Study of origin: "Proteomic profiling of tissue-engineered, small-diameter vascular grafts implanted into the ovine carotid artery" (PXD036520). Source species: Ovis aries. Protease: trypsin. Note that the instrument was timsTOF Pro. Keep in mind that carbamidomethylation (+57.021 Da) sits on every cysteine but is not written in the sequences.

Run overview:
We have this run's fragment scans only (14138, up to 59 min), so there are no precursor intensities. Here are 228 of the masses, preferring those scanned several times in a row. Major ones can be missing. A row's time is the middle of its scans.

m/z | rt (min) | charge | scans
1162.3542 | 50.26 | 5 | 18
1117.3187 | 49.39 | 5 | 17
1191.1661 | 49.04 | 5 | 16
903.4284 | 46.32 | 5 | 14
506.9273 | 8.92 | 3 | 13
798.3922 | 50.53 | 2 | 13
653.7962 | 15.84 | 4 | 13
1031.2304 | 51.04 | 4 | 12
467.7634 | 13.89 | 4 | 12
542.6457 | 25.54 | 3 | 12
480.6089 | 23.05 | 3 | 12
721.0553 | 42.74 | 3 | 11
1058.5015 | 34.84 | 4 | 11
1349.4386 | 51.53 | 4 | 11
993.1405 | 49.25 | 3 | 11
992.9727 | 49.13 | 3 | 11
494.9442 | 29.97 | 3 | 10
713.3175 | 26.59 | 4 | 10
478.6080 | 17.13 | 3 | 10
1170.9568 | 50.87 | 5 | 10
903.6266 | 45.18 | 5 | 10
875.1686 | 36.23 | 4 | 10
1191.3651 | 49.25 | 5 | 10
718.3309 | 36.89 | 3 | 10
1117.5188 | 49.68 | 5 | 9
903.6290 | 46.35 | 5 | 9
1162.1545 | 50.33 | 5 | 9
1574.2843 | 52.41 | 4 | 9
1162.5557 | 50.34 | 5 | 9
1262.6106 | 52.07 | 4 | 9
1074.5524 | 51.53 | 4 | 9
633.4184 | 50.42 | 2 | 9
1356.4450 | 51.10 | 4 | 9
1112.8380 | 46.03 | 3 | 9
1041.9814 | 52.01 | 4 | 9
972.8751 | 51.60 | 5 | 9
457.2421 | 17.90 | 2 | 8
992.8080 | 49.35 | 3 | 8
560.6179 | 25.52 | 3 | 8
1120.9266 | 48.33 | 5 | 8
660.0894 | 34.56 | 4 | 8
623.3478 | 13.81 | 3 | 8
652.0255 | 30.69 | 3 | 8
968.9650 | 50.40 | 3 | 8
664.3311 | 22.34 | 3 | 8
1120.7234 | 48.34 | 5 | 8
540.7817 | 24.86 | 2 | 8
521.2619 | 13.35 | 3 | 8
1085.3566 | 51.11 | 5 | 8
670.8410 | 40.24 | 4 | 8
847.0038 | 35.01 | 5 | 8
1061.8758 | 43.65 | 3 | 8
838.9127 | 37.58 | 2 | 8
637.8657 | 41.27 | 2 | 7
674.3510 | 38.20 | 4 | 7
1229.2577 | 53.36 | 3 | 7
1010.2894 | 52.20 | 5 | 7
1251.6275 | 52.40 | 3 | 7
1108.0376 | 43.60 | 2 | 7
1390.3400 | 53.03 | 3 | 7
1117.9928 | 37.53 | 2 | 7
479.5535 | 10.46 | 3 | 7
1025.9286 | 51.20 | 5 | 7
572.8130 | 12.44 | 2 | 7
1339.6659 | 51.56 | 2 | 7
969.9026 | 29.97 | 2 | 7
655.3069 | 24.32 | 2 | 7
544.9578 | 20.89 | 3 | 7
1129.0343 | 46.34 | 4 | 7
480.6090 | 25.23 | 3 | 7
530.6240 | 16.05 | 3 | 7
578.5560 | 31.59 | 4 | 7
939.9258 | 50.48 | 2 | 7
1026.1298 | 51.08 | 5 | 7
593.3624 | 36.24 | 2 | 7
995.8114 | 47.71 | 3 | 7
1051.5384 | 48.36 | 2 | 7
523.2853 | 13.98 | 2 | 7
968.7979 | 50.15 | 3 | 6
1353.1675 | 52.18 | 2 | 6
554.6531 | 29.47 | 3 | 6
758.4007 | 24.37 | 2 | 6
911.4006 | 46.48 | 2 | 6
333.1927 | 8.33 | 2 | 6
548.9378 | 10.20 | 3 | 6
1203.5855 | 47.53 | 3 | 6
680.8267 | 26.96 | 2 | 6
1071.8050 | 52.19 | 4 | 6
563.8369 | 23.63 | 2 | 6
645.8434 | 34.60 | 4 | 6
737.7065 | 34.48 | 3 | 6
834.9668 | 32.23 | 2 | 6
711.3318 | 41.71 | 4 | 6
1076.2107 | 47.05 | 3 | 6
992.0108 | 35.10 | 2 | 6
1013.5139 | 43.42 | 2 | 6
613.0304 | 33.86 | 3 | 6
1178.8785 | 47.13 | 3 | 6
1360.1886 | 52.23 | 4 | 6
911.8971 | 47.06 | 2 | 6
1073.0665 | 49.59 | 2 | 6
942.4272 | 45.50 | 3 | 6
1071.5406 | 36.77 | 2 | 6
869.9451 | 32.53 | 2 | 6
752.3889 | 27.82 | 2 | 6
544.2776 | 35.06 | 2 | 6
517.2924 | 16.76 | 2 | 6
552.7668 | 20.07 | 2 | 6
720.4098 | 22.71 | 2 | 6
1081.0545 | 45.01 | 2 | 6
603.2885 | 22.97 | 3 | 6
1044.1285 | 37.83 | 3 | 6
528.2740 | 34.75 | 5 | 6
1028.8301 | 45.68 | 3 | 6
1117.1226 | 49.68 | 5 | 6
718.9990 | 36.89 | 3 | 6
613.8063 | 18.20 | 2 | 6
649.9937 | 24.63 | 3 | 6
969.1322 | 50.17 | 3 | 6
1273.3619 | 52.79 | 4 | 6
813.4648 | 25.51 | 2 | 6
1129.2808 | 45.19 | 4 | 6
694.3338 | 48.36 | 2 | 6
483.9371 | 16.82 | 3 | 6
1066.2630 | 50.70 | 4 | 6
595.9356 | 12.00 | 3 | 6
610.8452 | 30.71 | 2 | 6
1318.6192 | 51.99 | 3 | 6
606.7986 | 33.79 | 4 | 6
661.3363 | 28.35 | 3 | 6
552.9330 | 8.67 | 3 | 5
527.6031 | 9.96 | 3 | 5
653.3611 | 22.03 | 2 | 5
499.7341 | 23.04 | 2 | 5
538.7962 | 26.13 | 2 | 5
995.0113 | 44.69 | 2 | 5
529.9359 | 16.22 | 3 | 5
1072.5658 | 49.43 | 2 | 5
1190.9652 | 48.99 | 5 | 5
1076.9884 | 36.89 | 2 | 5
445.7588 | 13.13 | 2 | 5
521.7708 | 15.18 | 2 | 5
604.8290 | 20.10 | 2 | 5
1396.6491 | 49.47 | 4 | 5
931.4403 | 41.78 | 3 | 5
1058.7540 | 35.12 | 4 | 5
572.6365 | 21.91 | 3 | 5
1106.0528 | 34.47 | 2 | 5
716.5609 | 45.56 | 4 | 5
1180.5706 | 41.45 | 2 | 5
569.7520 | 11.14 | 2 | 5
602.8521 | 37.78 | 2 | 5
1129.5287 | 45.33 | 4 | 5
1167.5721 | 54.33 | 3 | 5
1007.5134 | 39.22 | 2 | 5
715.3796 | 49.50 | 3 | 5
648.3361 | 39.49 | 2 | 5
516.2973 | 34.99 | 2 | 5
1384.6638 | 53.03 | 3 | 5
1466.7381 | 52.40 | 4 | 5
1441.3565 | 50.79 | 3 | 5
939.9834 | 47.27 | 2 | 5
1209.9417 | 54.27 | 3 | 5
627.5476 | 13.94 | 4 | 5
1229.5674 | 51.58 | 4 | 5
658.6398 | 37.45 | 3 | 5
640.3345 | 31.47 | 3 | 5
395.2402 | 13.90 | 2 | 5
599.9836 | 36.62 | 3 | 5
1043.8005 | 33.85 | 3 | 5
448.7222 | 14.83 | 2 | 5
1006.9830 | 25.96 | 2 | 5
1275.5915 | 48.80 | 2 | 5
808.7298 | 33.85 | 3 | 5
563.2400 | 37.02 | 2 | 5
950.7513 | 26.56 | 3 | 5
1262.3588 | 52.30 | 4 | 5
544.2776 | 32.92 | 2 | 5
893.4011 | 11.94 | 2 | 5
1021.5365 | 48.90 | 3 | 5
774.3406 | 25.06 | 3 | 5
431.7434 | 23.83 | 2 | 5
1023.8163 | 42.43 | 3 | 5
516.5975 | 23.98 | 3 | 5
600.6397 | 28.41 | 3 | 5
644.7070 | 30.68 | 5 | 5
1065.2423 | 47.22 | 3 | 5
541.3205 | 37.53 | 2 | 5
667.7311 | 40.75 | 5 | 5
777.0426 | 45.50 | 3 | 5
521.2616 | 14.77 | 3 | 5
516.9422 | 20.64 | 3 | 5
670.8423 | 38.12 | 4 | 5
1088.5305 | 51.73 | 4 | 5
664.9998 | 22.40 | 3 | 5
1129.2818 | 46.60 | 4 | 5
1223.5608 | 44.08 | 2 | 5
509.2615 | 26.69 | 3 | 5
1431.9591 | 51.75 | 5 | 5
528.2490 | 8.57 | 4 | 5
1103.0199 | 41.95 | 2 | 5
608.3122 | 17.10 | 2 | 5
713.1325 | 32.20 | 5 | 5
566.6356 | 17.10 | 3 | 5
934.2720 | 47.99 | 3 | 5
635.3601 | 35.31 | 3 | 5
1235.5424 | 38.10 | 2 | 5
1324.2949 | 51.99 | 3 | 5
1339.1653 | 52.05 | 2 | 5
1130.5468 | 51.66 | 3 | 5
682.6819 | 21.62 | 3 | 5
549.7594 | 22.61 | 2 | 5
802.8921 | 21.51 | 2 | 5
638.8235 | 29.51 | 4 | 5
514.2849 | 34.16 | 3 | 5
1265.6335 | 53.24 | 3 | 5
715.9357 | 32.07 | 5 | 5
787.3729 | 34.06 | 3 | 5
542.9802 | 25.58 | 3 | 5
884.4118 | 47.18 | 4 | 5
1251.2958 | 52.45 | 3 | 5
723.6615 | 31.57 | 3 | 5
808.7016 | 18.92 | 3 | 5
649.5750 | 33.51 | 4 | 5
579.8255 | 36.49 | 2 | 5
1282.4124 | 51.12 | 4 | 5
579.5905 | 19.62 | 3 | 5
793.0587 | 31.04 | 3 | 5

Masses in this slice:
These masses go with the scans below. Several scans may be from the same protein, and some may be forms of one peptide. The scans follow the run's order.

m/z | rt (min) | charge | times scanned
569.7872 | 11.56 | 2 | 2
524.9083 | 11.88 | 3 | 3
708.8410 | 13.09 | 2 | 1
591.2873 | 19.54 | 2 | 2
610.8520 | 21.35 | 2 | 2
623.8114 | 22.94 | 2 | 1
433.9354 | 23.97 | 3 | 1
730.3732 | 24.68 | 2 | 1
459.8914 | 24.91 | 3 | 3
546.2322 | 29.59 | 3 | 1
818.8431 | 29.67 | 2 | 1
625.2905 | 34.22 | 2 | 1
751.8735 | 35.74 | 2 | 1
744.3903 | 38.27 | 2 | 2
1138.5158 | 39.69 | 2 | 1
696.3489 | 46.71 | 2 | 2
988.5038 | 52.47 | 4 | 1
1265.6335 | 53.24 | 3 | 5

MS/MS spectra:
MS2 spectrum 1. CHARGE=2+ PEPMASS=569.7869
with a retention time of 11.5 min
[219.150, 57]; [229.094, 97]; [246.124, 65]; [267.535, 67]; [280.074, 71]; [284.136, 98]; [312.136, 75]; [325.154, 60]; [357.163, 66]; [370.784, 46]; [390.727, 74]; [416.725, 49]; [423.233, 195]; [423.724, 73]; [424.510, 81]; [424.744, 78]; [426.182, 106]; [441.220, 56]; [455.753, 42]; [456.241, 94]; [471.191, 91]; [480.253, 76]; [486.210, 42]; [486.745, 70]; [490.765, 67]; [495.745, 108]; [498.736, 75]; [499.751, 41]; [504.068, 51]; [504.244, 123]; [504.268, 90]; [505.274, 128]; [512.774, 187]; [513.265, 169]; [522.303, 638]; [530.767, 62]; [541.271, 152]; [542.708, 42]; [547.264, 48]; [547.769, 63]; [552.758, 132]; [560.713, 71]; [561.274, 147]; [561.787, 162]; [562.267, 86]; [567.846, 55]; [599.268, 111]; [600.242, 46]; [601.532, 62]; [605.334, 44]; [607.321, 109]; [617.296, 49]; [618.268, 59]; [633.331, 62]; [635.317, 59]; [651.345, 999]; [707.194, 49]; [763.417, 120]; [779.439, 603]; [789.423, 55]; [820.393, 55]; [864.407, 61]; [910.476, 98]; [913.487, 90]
Labelled peaks: 229.094 [b3], 423.233 [y3], 455.753 [y7^2+], 504.244 [y8-17^2+], 505.274 [y4-17], 512.774 [y8^2+], 522.303 [y4], 541.271 [y9^2+], 561.274 [p-17^2+], 599.268 [b6-18], 600.242 [b6-17], 633.331 [y5-18], 651.345 [y5], 779.439 [y6], 910.476 [y7]
Peptide call: GGNMKEVFTR
Confidence in the match: 99%
From: Creatine kinase B (CKB, A0AC11DGU1)

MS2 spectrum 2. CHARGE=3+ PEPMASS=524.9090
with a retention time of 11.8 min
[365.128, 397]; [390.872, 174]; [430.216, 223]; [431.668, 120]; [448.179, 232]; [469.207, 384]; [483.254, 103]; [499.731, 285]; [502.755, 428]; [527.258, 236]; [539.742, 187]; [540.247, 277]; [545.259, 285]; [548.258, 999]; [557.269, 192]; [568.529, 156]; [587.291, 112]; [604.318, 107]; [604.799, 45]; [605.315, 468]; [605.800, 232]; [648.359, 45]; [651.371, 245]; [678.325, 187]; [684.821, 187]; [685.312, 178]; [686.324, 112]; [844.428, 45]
Labelled peaks: 365.128 [b3], 499.731 [y8^2+], 539.742 [y9-17^2+], 548.258 [y9^2+], 587.291 [y5-17], 604.318 [y5], 604.799 [y10^2+], 684.821 [y11^2+]
Peptide call: GFCLPPHCSRGER
Confidence in the match: 90%
From: Creatine kinase B (CKB, A0AC11DGU1)

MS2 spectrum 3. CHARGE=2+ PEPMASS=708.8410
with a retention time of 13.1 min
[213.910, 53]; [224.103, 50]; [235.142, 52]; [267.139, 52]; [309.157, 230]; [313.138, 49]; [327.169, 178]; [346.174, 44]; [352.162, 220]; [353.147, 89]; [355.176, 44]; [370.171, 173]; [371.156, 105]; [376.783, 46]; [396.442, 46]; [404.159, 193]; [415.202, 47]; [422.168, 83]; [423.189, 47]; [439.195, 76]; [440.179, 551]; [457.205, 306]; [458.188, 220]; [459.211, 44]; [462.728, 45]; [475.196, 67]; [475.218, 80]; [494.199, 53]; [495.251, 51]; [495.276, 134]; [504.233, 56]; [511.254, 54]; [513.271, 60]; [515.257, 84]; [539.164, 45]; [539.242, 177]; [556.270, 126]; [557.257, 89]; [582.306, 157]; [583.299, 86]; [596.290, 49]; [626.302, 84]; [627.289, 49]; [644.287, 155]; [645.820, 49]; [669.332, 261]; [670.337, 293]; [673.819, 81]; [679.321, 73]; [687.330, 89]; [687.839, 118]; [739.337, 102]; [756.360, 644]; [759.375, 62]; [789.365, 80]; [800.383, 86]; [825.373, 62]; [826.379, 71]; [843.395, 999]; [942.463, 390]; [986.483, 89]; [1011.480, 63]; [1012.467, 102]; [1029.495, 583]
Labelled peaks: 495.251 [y4], 626.302 [y5], 789.365 [b7]
Peptide call: VNEAFDLMYQGK as its M+2 isotope
Confidence in the match: 30%
From: Alcohol dehydrogenase class-3 (JEQ12_017264, A0A836D4G2), if the peptide is right

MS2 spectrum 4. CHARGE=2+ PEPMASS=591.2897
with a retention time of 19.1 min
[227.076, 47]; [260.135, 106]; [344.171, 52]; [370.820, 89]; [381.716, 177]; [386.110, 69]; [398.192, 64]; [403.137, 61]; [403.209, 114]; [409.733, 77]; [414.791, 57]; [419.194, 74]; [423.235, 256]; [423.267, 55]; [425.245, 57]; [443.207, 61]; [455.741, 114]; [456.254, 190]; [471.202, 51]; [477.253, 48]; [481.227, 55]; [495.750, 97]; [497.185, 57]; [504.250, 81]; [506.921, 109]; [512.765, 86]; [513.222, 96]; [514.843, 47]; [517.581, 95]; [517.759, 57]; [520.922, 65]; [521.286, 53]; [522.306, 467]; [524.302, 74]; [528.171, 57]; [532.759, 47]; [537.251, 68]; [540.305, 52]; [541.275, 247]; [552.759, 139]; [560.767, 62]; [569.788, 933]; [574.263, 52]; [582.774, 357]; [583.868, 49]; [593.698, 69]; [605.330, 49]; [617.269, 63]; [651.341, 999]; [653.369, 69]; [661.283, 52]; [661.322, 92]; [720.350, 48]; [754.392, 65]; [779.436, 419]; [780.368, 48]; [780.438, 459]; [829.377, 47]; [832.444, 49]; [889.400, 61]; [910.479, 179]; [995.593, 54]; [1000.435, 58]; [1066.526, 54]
Relative to scan 1, the neutral mass is about 43.01 Da heavier. The peaks in common include that scan's y3, y4, y5, y6, y7, y8^2+ and y9^2+.
Labelled peaks: 381.716 [y6-17^2+], 386.110 [b4-17], 403.137 [b4], 423.235 [y3], 455.741 [y7^2+], 504.250 [y8-17^2+], 512.765 [y8^2+], 513.222 [b5-18], 522.306 [y4], 532.759 [y9-17^2+], 541.275 [y9^2+], 582.774 [p-17^2+], 651.341 [y5], 779.436 [y6], 889.400 [b8-17], 910.479 [y7]
Peptide call: (carb)-GGNMKEVFTR
Confidence in the match: 80%
From: Creatine kinase B (CKB, A0AC11DGU1), if the peptide is right

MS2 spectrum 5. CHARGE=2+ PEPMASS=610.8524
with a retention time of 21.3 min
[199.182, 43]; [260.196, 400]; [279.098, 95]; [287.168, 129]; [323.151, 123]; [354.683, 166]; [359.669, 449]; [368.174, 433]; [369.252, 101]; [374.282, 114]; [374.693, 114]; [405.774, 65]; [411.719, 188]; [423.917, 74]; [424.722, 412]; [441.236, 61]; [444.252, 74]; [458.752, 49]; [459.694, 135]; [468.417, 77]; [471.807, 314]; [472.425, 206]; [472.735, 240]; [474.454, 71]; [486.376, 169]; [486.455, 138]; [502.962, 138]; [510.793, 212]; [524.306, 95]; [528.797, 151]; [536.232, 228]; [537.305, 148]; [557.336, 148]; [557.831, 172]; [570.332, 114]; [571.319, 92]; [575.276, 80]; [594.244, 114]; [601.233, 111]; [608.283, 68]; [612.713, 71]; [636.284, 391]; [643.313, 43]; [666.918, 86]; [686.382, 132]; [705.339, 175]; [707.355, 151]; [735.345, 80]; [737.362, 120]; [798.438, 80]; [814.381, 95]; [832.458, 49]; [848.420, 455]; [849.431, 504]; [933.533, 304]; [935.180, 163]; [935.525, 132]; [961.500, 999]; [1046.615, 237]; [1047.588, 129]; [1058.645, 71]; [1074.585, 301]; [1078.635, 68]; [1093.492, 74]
Labelled peaks: 260.196 [y2], 279.098 [b2], 368.174 [b6^2+], 424.722 [b7^2+], 471.807 [y8^2+], 528.797 [b9-18^2+], 636.284 [b5], 735.345 [b6], 848.420 [b7], 961.500 [b8], 1074.585 [b9]
Peptide call: YDRNSVLLIK
Confidence in the match: 99%
From: Hemopexin (HPX, A0AC11BH07)

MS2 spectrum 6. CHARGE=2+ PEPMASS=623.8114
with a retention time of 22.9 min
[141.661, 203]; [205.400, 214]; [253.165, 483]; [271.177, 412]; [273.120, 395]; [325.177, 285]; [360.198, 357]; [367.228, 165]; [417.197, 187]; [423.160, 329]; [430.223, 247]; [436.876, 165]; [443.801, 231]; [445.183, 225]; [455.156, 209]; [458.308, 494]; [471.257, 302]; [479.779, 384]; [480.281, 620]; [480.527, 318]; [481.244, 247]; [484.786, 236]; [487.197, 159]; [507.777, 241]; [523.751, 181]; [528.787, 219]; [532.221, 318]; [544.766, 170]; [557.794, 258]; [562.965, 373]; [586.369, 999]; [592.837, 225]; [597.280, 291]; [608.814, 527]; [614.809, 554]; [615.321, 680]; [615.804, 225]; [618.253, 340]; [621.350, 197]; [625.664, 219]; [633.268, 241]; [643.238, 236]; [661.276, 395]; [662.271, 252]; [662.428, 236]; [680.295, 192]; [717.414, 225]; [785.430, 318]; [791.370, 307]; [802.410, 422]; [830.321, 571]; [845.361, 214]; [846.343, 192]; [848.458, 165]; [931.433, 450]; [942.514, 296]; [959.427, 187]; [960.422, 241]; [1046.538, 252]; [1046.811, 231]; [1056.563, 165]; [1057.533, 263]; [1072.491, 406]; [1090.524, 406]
Labelled peaks: 271.177 [y2-17], 417.197 [a3], 445.183 [b3], 458.308 [y4], 471.257 [y8-17^2+], 479.779 [y8^2+], 532.221 [b4], 586.369 [y5], 614.809 [p-18^2+], 785.430 [y7-17], 846.343 [b7], 931.433 [a8], 959.427 [b8], 1056.563 [y9-17], 1072.491 [b9]
Peptide call: (ac)-MDRSEQGLLR
Confidence in the match: 99%
From: Uncharacterized protein (JEQ12_019401, A0A6P7ECJ9)

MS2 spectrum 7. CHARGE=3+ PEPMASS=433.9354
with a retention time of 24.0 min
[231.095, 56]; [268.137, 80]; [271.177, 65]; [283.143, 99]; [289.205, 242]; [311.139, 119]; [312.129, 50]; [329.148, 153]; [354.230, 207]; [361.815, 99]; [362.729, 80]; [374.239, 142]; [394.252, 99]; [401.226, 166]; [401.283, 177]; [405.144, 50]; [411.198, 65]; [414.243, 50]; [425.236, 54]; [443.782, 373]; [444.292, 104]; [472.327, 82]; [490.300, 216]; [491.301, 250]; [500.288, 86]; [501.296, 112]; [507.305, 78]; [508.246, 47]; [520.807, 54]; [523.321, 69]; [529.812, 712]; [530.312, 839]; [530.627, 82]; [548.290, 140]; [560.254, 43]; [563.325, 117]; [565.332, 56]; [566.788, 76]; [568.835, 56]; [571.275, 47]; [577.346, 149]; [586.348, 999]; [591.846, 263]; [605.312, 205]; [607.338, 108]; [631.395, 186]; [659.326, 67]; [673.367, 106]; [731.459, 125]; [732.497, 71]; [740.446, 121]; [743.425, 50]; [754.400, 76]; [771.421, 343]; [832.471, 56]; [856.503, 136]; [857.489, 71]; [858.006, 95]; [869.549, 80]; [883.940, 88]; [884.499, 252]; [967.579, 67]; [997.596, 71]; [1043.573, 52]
Labelled peaks: 271.177 [y2-17], 401.283 [y3], 443.782 [y7^2+], 501.296 [y8^2+], 520.807 [y9-18^2+], 529.812 [y9^2+], 530.312 [y9^2+ 13C], 577.346 [y10-18^2+], 586.348 [y10^2+], 631.395 [y5], 869.549 [y7-17]
Peptide call: KIGDRVMVLIR
Confidence in the match: 98%
From: Synaptic vesicle membrane protein VAT-1 homolog (JEQ12_002706, A0A6P7EIR5)

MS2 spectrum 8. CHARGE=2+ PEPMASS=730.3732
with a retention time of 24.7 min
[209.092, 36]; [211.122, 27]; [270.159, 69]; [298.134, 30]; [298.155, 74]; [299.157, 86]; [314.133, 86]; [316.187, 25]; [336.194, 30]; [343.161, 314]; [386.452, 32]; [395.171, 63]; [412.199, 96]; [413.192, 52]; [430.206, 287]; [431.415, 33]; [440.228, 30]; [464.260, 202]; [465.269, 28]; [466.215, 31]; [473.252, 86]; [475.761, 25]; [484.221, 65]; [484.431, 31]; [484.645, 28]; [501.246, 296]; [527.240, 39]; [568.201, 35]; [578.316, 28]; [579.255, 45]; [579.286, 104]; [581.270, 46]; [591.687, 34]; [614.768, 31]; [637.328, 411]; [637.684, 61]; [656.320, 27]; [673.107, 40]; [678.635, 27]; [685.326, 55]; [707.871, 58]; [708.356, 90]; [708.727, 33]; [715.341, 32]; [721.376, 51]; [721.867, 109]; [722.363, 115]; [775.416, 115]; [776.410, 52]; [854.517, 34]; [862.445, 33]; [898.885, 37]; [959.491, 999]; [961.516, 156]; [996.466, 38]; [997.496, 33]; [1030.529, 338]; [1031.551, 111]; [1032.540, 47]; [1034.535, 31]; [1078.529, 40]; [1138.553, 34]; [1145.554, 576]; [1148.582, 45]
Labelled peaks: 298.155 [b2-17], 412.199 [b3-18], 430.206 [b3], 464.260 [y4], 473.252 [a4], 484.221 [b4-17], 501.246 [b4], 579.286 [y5], 581.270 [b5-17], 637.328 [y12^2+], 685.326 [b6], 862.445 [y8], 959.491 [y9], 996.466 [b9], 1030.529 [y10], 1138.553 [b11], 1145.554 [y11]
Peptide call: WKDAPSPVDAAFR
Confidence in the match: 99%
From: Hemopexin (HPX, A0AC11BH07)

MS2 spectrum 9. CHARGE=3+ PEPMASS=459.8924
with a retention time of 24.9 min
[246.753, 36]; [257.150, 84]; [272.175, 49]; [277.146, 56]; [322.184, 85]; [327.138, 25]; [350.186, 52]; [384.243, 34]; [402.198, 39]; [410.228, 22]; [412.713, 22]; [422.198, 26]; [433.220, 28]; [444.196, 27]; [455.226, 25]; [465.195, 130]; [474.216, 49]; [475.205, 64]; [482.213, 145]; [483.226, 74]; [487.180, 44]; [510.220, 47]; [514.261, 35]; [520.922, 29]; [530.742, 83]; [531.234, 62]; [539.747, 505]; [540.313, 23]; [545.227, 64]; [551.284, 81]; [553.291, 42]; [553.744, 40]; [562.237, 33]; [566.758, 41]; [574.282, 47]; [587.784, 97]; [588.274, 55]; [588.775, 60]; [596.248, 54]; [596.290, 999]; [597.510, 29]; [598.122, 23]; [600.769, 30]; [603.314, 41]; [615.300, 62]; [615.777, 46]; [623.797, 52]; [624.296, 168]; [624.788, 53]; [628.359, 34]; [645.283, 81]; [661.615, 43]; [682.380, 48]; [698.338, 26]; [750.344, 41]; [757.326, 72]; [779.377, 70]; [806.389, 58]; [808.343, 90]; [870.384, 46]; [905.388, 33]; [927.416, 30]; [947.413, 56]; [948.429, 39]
Labelled peaks: 272.175 [a2], 277.146 [b4-17^2+], 322.184 [y2], 465.195 [y3-17], 474.216 [y6-17^2+], 482.213 [y3], 531.234 [y7-17^2+], 539.747 [y7^2+], 553.291 [b4-17], 587.784 [y8-17^2+], 596.290 [y8^2+], 645.283 [y4], 808.343 [y5], 947.413 [y6-17]
Peptide call: WLNRYYCFR
Confidence in the match: 90%
From: Hemopexin (HPX, A0AC11BH07)

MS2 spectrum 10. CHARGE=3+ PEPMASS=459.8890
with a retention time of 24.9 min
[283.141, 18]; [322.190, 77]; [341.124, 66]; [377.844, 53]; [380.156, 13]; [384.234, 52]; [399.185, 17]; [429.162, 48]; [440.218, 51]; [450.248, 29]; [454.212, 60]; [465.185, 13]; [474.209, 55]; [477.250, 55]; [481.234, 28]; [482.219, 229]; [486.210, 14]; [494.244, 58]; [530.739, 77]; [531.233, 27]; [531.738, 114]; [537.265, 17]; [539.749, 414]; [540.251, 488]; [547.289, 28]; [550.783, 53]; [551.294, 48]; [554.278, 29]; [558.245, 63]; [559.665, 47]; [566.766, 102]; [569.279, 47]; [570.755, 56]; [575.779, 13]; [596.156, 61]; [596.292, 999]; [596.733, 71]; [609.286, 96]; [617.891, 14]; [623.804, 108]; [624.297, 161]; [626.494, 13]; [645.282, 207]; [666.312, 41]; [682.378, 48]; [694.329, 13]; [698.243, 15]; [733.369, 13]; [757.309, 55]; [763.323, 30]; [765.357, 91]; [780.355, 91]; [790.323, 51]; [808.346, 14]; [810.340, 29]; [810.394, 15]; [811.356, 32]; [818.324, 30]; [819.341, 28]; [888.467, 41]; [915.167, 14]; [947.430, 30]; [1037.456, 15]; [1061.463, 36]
The same precursor as scan 9 and at about the same time. Recurring here: scan 9's y2, y3, y4, y5, y7^2+ and y8^2+.
Labelled peaks: 322.190 [y2], 384.234 [LNR internal], 454.212 [p-17^3+], 474.209 [y6-17^2+], 482.219 [y3], 531.233 [y7-17^2+], 539.749 [y7^2+], 540.251 [y7^2+ 13C], 596.292 [y8^2+], 645.282 [y4], 808.346 [y5], 947.430 [y6-17], 1061.463 [y7-17]
Peptide call: WLNRYYCFR
Confidence in the match: 99%
From: Hemopexin (HPX, A0AC11BH07)

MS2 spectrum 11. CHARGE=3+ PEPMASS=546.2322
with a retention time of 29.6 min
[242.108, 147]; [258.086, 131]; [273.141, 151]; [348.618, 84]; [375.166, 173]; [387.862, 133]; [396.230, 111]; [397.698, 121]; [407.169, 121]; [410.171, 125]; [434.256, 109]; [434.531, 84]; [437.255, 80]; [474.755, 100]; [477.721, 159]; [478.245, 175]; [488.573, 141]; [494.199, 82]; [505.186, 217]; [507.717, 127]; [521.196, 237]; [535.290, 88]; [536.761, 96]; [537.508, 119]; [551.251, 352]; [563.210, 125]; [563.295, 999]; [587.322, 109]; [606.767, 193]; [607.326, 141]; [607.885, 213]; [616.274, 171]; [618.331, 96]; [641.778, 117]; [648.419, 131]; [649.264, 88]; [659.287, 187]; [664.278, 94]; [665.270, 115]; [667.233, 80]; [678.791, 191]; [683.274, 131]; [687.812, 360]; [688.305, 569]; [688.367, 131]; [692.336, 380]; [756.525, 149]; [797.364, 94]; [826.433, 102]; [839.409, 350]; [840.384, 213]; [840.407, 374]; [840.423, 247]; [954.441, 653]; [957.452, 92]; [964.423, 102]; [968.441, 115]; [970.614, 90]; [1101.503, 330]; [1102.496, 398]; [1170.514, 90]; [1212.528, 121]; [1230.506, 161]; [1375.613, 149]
Labelled peaks: 410.171 [FDF internal], 434.256 [y3], 477.721 [y7^2+], 551.251 [y8^2+], 563.295 [y4], 606.767 [y9-18^2+], 659.287 [y10^2+], 678.791 [y11-18^2+], 687.812 [y11^2+], 692.336 [y5], 839.409 [y6], 840.407 [y6 13C], 954.441 [y7], 1101.503 [y8], 1102.496 [y8 13C], 1212.528 [y9-18]
Peptide call: MMGSEFDFEEMKR
Confidence in the match: 99%
From: Rab GDP dissociation inhibitor (JEQ12_004295, A0A6P9FQJ0)

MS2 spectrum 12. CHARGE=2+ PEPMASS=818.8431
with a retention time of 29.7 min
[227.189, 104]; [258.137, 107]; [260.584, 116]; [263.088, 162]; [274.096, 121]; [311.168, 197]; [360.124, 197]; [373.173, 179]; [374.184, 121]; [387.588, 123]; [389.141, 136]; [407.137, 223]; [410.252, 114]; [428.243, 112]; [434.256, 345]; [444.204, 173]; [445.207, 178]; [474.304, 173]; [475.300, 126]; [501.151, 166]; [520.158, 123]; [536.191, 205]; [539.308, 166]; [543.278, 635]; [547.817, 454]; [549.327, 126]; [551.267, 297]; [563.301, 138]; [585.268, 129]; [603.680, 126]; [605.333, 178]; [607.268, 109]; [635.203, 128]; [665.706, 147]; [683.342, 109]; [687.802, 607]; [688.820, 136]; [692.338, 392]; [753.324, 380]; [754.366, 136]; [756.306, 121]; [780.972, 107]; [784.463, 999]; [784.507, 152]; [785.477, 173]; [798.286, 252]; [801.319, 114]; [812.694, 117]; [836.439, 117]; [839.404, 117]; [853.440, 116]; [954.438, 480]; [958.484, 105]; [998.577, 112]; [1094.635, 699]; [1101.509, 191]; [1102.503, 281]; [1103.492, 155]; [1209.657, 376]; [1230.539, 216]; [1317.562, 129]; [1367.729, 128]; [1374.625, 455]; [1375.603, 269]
Same neutral mass as scan 11, in a different charge state and at about the same time. Recurring here: that scan's y3, y4, y5, y6, y7, y8 and y11^2+.
Labelled peaks: 263.088 [b2], 407.137 [b4], 434.256 [y3], 536.191 [b5], 563.301 [y4], 607.268 [y9-17^2+], 687.802 [y11^2+], 692.338 [y5], 753.324 [y12^2+], 798.286 [b7], 839.404 [y6], 954.438 [y7], 1101.509 [y8], 1230.539 [y9], 1317.562 [y10], 1374.625 [y11]
Peptide call: MMGSEFDFEEMKR
Confidence in the match: 99%
From: Rab GDP dissociation inhibitor (JEQ12_004295, A0A6P9FQJ0)
Likely co-fragmented peptide: VAVSADPNVPNVVVTR, 2+, precursor 818.95. Ions: 474.304 [y4], 543.278 [b6], 784.463 [y7], 853.440 [b9], 1094.635 [y10], 1209.657 [y11], 1367.729 [y13]

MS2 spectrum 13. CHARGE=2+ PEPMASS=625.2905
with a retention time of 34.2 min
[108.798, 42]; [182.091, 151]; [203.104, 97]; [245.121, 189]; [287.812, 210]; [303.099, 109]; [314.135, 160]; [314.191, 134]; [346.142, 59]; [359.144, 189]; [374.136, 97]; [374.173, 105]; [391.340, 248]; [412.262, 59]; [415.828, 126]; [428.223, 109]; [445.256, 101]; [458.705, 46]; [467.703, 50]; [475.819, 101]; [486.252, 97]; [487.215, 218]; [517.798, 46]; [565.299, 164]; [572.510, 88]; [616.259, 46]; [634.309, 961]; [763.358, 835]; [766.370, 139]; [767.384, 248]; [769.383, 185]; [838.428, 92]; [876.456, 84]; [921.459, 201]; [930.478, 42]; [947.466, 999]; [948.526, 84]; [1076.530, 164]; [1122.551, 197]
Labelled peaks: 245.121 [y2-17], 303.099 [b2], 346.142 [a3], 374.136 [b3], 487.215 [b4], 616.259 [b5], 634.309 [y6], 763.358 [y7], 876.456 [y8], 947.466 [y9], 1076.530 [y10]
Peptide call: (ac)-MEALESEGVSR
Confidence in the match: 99%
From: GRIP domain-containing protein (JEQ12_013918, A0A836D4K9)

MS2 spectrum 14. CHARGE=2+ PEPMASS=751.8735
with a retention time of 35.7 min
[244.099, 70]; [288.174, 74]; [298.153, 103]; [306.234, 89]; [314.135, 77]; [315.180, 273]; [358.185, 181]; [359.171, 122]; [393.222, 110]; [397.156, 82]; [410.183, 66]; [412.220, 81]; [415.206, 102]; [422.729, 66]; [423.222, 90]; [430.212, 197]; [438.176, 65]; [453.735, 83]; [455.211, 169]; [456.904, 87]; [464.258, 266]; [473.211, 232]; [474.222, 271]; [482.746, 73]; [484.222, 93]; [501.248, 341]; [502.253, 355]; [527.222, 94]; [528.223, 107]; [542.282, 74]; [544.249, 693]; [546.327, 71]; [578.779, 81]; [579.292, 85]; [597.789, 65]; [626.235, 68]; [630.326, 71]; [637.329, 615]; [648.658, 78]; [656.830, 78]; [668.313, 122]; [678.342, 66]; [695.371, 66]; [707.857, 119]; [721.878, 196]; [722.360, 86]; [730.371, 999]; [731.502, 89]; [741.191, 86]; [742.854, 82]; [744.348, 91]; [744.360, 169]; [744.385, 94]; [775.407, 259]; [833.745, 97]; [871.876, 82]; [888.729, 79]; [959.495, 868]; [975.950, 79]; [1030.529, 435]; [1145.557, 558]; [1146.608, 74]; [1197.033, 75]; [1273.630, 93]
Compared with scan 8, this peptide measures about 43.00 Da heavier. Recurring here: that scan's y4, y5, y9, y10, y11 and y12^2+. Shifted by that mass: that scan's b3 to 473.211, b4 to 544.249.
Labelled peaks: 358.185 [b2], 393.222 [y3], 412.220 [KDAP internal], 453.735 [b8-18^2+], 455.211 [b3-18], 464.258 [y4], 473.211 [b3], 527.222 [b4-17], 544.249 [b4], 579.292 [y5], 637.329 [y12^2+], 742.854 [p-18^2+], 775.407 [y7], 959.495 [y9], 1030.529 [y10], 1145.557 [y11], 1273.630 [y12]
Peptide call: (carb)-WKDAPSPVDAAFR
Confidence in the match: 85%
From: Hemopexin (HPX, A0AC11BH07)

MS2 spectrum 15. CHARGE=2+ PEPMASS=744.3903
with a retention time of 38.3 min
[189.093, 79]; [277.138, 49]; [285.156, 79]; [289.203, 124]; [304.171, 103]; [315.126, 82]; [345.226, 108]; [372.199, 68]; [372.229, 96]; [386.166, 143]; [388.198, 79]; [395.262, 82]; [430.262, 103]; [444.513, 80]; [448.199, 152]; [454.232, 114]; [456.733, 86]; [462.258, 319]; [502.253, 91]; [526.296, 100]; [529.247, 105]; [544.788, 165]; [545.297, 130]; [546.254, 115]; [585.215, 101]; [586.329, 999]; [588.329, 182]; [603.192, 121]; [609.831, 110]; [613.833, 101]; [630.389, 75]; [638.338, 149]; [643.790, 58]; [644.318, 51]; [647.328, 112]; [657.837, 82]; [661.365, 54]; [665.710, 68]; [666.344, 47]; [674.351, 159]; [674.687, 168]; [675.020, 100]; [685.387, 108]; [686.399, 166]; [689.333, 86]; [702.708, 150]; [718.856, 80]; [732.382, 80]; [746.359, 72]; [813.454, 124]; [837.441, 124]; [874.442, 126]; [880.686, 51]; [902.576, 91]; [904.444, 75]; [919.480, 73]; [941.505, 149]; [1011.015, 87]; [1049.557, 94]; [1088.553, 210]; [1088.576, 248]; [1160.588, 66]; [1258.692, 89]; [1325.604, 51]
Labelled peaks: none made
Peptide call: no peptide assigned

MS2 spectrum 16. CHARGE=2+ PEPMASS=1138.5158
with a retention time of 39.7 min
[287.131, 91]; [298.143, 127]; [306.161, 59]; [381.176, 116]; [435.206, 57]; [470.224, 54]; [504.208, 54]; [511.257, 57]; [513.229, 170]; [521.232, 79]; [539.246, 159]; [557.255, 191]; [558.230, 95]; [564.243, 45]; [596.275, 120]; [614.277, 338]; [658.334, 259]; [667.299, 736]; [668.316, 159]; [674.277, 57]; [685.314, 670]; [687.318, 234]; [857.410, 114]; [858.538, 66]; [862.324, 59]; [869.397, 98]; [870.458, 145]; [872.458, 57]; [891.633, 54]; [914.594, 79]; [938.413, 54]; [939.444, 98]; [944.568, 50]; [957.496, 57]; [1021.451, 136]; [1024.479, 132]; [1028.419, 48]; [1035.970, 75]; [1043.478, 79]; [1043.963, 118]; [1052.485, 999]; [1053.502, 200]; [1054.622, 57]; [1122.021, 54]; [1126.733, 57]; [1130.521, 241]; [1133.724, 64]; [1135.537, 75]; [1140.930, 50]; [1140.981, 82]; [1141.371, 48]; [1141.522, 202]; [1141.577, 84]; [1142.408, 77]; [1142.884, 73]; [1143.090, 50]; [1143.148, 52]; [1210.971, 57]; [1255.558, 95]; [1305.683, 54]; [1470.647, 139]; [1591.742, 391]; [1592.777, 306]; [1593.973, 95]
Labelled peaks: 306.161 [y2], 381.176 [b4-18], 435.206 [y3], 470.224 [b5], 513.229 [PEASGA internal], 539.246 [b6-18], 557.255 [b6], 564.243 [y4], 596.275 [b7-18], 614.277 [b7], 667.299 [b8-18], 685.314 [b8], 869.397 [b10], 938.413 [b11-18], 939.444 [y18^2+], 1021.451 [y8], 1043.478 [y20-18^2+], 1043.963 [y20-17^2+], 1052.485 [y20^2+], 1255.558 [b14], 1470.647 [b16], 1591.742 [y14]
Peptide call: TAPEASGAPSSDAISQLEEEMR
Confidence in the match: 99%
From: Coronin 1A (CORO1A, A0AC11DQY5)

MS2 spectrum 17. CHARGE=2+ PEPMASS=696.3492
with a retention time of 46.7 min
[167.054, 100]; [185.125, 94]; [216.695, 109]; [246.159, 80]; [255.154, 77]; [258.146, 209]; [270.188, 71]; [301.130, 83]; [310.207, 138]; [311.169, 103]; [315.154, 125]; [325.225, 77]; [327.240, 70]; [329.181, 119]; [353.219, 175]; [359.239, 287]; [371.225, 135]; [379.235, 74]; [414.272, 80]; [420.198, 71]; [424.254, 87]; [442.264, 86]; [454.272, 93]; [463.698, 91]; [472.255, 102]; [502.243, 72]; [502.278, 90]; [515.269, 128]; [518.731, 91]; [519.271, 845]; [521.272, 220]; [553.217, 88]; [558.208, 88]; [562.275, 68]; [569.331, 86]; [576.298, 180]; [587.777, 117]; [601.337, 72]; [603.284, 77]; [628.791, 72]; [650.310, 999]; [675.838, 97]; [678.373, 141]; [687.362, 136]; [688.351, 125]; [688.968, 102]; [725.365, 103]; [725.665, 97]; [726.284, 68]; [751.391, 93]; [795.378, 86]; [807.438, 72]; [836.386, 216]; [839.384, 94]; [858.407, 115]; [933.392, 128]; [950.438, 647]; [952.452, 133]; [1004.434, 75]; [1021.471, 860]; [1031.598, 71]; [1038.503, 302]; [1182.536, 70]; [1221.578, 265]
Labelled peaks: 246.159 [y2], 258.146 [b3], 301.130 [NW internal], 353.219 [b4-18], 359.239 [y3], 371.225 [b4], 414.272 [a5], 424.254 [b5-18], 442.264 [b5], 502.243 [y4-17], 519.271 [y4], 650.310 [y5], 725.365 [b7-17], 836.386 [y6], 933.392 [y7-17], 950.438 [y7], 1004.434 [y8-17], 1021.471 [y8], 1221.578 [y10]
Peptide call: GISLANWMCLAR
Confidence in the match: 99%
From: Lysozyme C, kidney isozyme (P80190)

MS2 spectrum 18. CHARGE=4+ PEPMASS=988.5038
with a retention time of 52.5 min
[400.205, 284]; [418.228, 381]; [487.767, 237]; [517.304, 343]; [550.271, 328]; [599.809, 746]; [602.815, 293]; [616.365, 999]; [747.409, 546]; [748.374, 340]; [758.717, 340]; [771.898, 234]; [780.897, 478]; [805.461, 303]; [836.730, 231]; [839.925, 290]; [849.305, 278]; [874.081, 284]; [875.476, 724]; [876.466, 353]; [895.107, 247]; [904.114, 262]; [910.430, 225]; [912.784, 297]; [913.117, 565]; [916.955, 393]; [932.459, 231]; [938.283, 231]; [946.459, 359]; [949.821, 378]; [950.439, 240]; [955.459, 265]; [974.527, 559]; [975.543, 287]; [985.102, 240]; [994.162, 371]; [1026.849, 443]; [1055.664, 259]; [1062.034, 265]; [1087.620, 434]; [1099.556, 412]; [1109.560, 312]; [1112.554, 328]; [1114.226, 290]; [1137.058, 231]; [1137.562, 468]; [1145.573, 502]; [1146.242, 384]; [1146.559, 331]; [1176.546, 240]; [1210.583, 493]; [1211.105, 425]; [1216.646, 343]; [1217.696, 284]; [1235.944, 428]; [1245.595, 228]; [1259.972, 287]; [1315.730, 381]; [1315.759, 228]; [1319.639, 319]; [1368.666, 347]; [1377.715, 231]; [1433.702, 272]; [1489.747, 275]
Labelled peaks: 418.228 [y4], 487.767 [y9^2+], 517.304 [y5], 550.271 [b13^2+], 599.809 [b14^2+], 616.365 [y6], 747.409 [y7], 839.925 [y15^2+], 875.476 [y8], 955.459 [b29^3+], 974.527 [y9], 1087.620 [y10], 1099.556 [b13], 1112.554 [b33^3+], 1137.058 [b24^2+], 1137.562 [b24^2+ 13C], 1145.573 [b34^3+], 1210.583 [b25^2+], 1216.646 [y11], 1235.944 [b37^3+], 1245.595 [b26-17^2+], 1315.730 [y12], 1368.666 [y25-17^2+]
Peptide call: RGTGGVDTAAVGGVFDVSNADRLGFSEVELVQMVVDGVK
Confidence in the match: 90%
From: Creatine kinase B (CKB, A0AC11DGU1)

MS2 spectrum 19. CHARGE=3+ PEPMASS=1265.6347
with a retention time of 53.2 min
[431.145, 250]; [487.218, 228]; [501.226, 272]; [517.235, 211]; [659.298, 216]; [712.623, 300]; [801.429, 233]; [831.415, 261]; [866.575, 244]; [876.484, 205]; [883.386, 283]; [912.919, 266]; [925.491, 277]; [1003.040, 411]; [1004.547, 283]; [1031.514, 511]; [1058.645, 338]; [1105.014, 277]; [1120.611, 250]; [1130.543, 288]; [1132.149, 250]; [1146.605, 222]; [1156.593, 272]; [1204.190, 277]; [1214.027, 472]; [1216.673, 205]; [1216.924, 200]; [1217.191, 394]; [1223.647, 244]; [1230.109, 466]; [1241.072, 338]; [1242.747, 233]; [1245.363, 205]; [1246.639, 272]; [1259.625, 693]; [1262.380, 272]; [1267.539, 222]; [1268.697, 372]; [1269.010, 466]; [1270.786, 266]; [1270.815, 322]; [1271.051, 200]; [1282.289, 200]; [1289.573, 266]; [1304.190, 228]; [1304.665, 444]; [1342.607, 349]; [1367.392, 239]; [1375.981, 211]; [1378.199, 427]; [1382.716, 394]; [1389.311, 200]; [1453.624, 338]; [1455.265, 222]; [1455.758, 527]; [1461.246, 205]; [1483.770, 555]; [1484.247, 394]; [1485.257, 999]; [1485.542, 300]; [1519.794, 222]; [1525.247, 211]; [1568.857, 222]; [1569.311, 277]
Labelled peaks: 487.218 [b6], 659.298 [b8], 831.415 [y15-17^2+], 1003.040 [y18^2+], 1216.673 [y11], 1246.639 [y37^3+], 1259.625 [p-18^3+], 1455.265 [y27^2+], 1455.758 [y27^2+ 13C], 1483.770 [y28^2+]
Peptide call: GTGGVDTAAVGGVFDVSNADRLGFSEVELVQMVVDGVK
Confidence in the match: 60%
From: Creatine kinase B (CKB, A0AC11DGU1), if the peptide is right

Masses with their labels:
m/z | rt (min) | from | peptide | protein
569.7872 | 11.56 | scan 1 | GGNMKEVFTR | CKB
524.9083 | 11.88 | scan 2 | GFCLPPHCSRGER | CKB
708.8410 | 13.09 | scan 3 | VNEAFDLMYQGK as its M+2 isotope (only a guess) | Alcohol dehydrogenase class-3 (A0A836D4G2), if the peptide is right
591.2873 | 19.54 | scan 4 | (carb)-GGNMKEVFTR (uncertain) | CKB, if the peptide is right
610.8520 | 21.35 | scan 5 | YDRNSVLLIK | HPX
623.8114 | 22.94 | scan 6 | (ac)-MDRSEQGLLR | Uncharacterized protein (A0A6P7ECJ9)
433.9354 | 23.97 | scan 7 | KIGDRVMVLIR | Synaptic vesicle membrane protein VAT-1 homolog (A0A6P7EIR5)
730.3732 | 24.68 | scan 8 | WKDAPSPVDAAFR | HPX
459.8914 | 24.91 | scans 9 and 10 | WLNRYYCFR | HPX
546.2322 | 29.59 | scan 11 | MMGSEFDFEEMKR | Rab GDP dissociation inhibitor (A0A6P9FQJ0)
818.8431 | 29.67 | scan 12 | MMGSEFDFEEMKR | Rab GDP dissociation inhibitor (A0A6P9FQJ0)
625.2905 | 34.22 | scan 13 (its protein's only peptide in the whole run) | (ac)-MEALESEGVSR | GRIP domain-containing protein (A0A836D4K9) (rests on one peptide)
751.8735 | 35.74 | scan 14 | (carb)-WKDAPSPVDAAFR | HPX
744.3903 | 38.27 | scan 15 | unassigned | -
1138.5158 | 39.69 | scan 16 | TAPEASGAPSSDAISQLEEEMR | CORO1A
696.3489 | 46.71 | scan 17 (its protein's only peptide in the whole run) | GISLANWMCLAR | Lysozyme C, kidney isozyme (P80190) (rests on one peptide)
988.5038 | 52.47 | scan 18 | RGTGGVDTAAVGGVFDVSNADRLGFSEVELVQMVVDGVK | CKB
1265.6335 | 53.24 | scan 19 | GTGGVDTAAVGGVFDVSNADRLGFSEVELVQMVVDGVK (uncertain) | CKB, if the peptide is right

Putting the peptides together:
- Scans 1, 2 and 18: 3 peptides of Creatine kinase B (CKB, A0AC11DGU1). These scans cover residues 194-206, 298-307 and 375-413 of its 436 residues. Scans 4 and 19 may belong here too.
- Scans 5, 8, 9, 10 and 14: 3 peptides of Hemopexin (HPX, A0AC11BH07). These scans cover residues 92-114 and 195-203 of its 459 residues.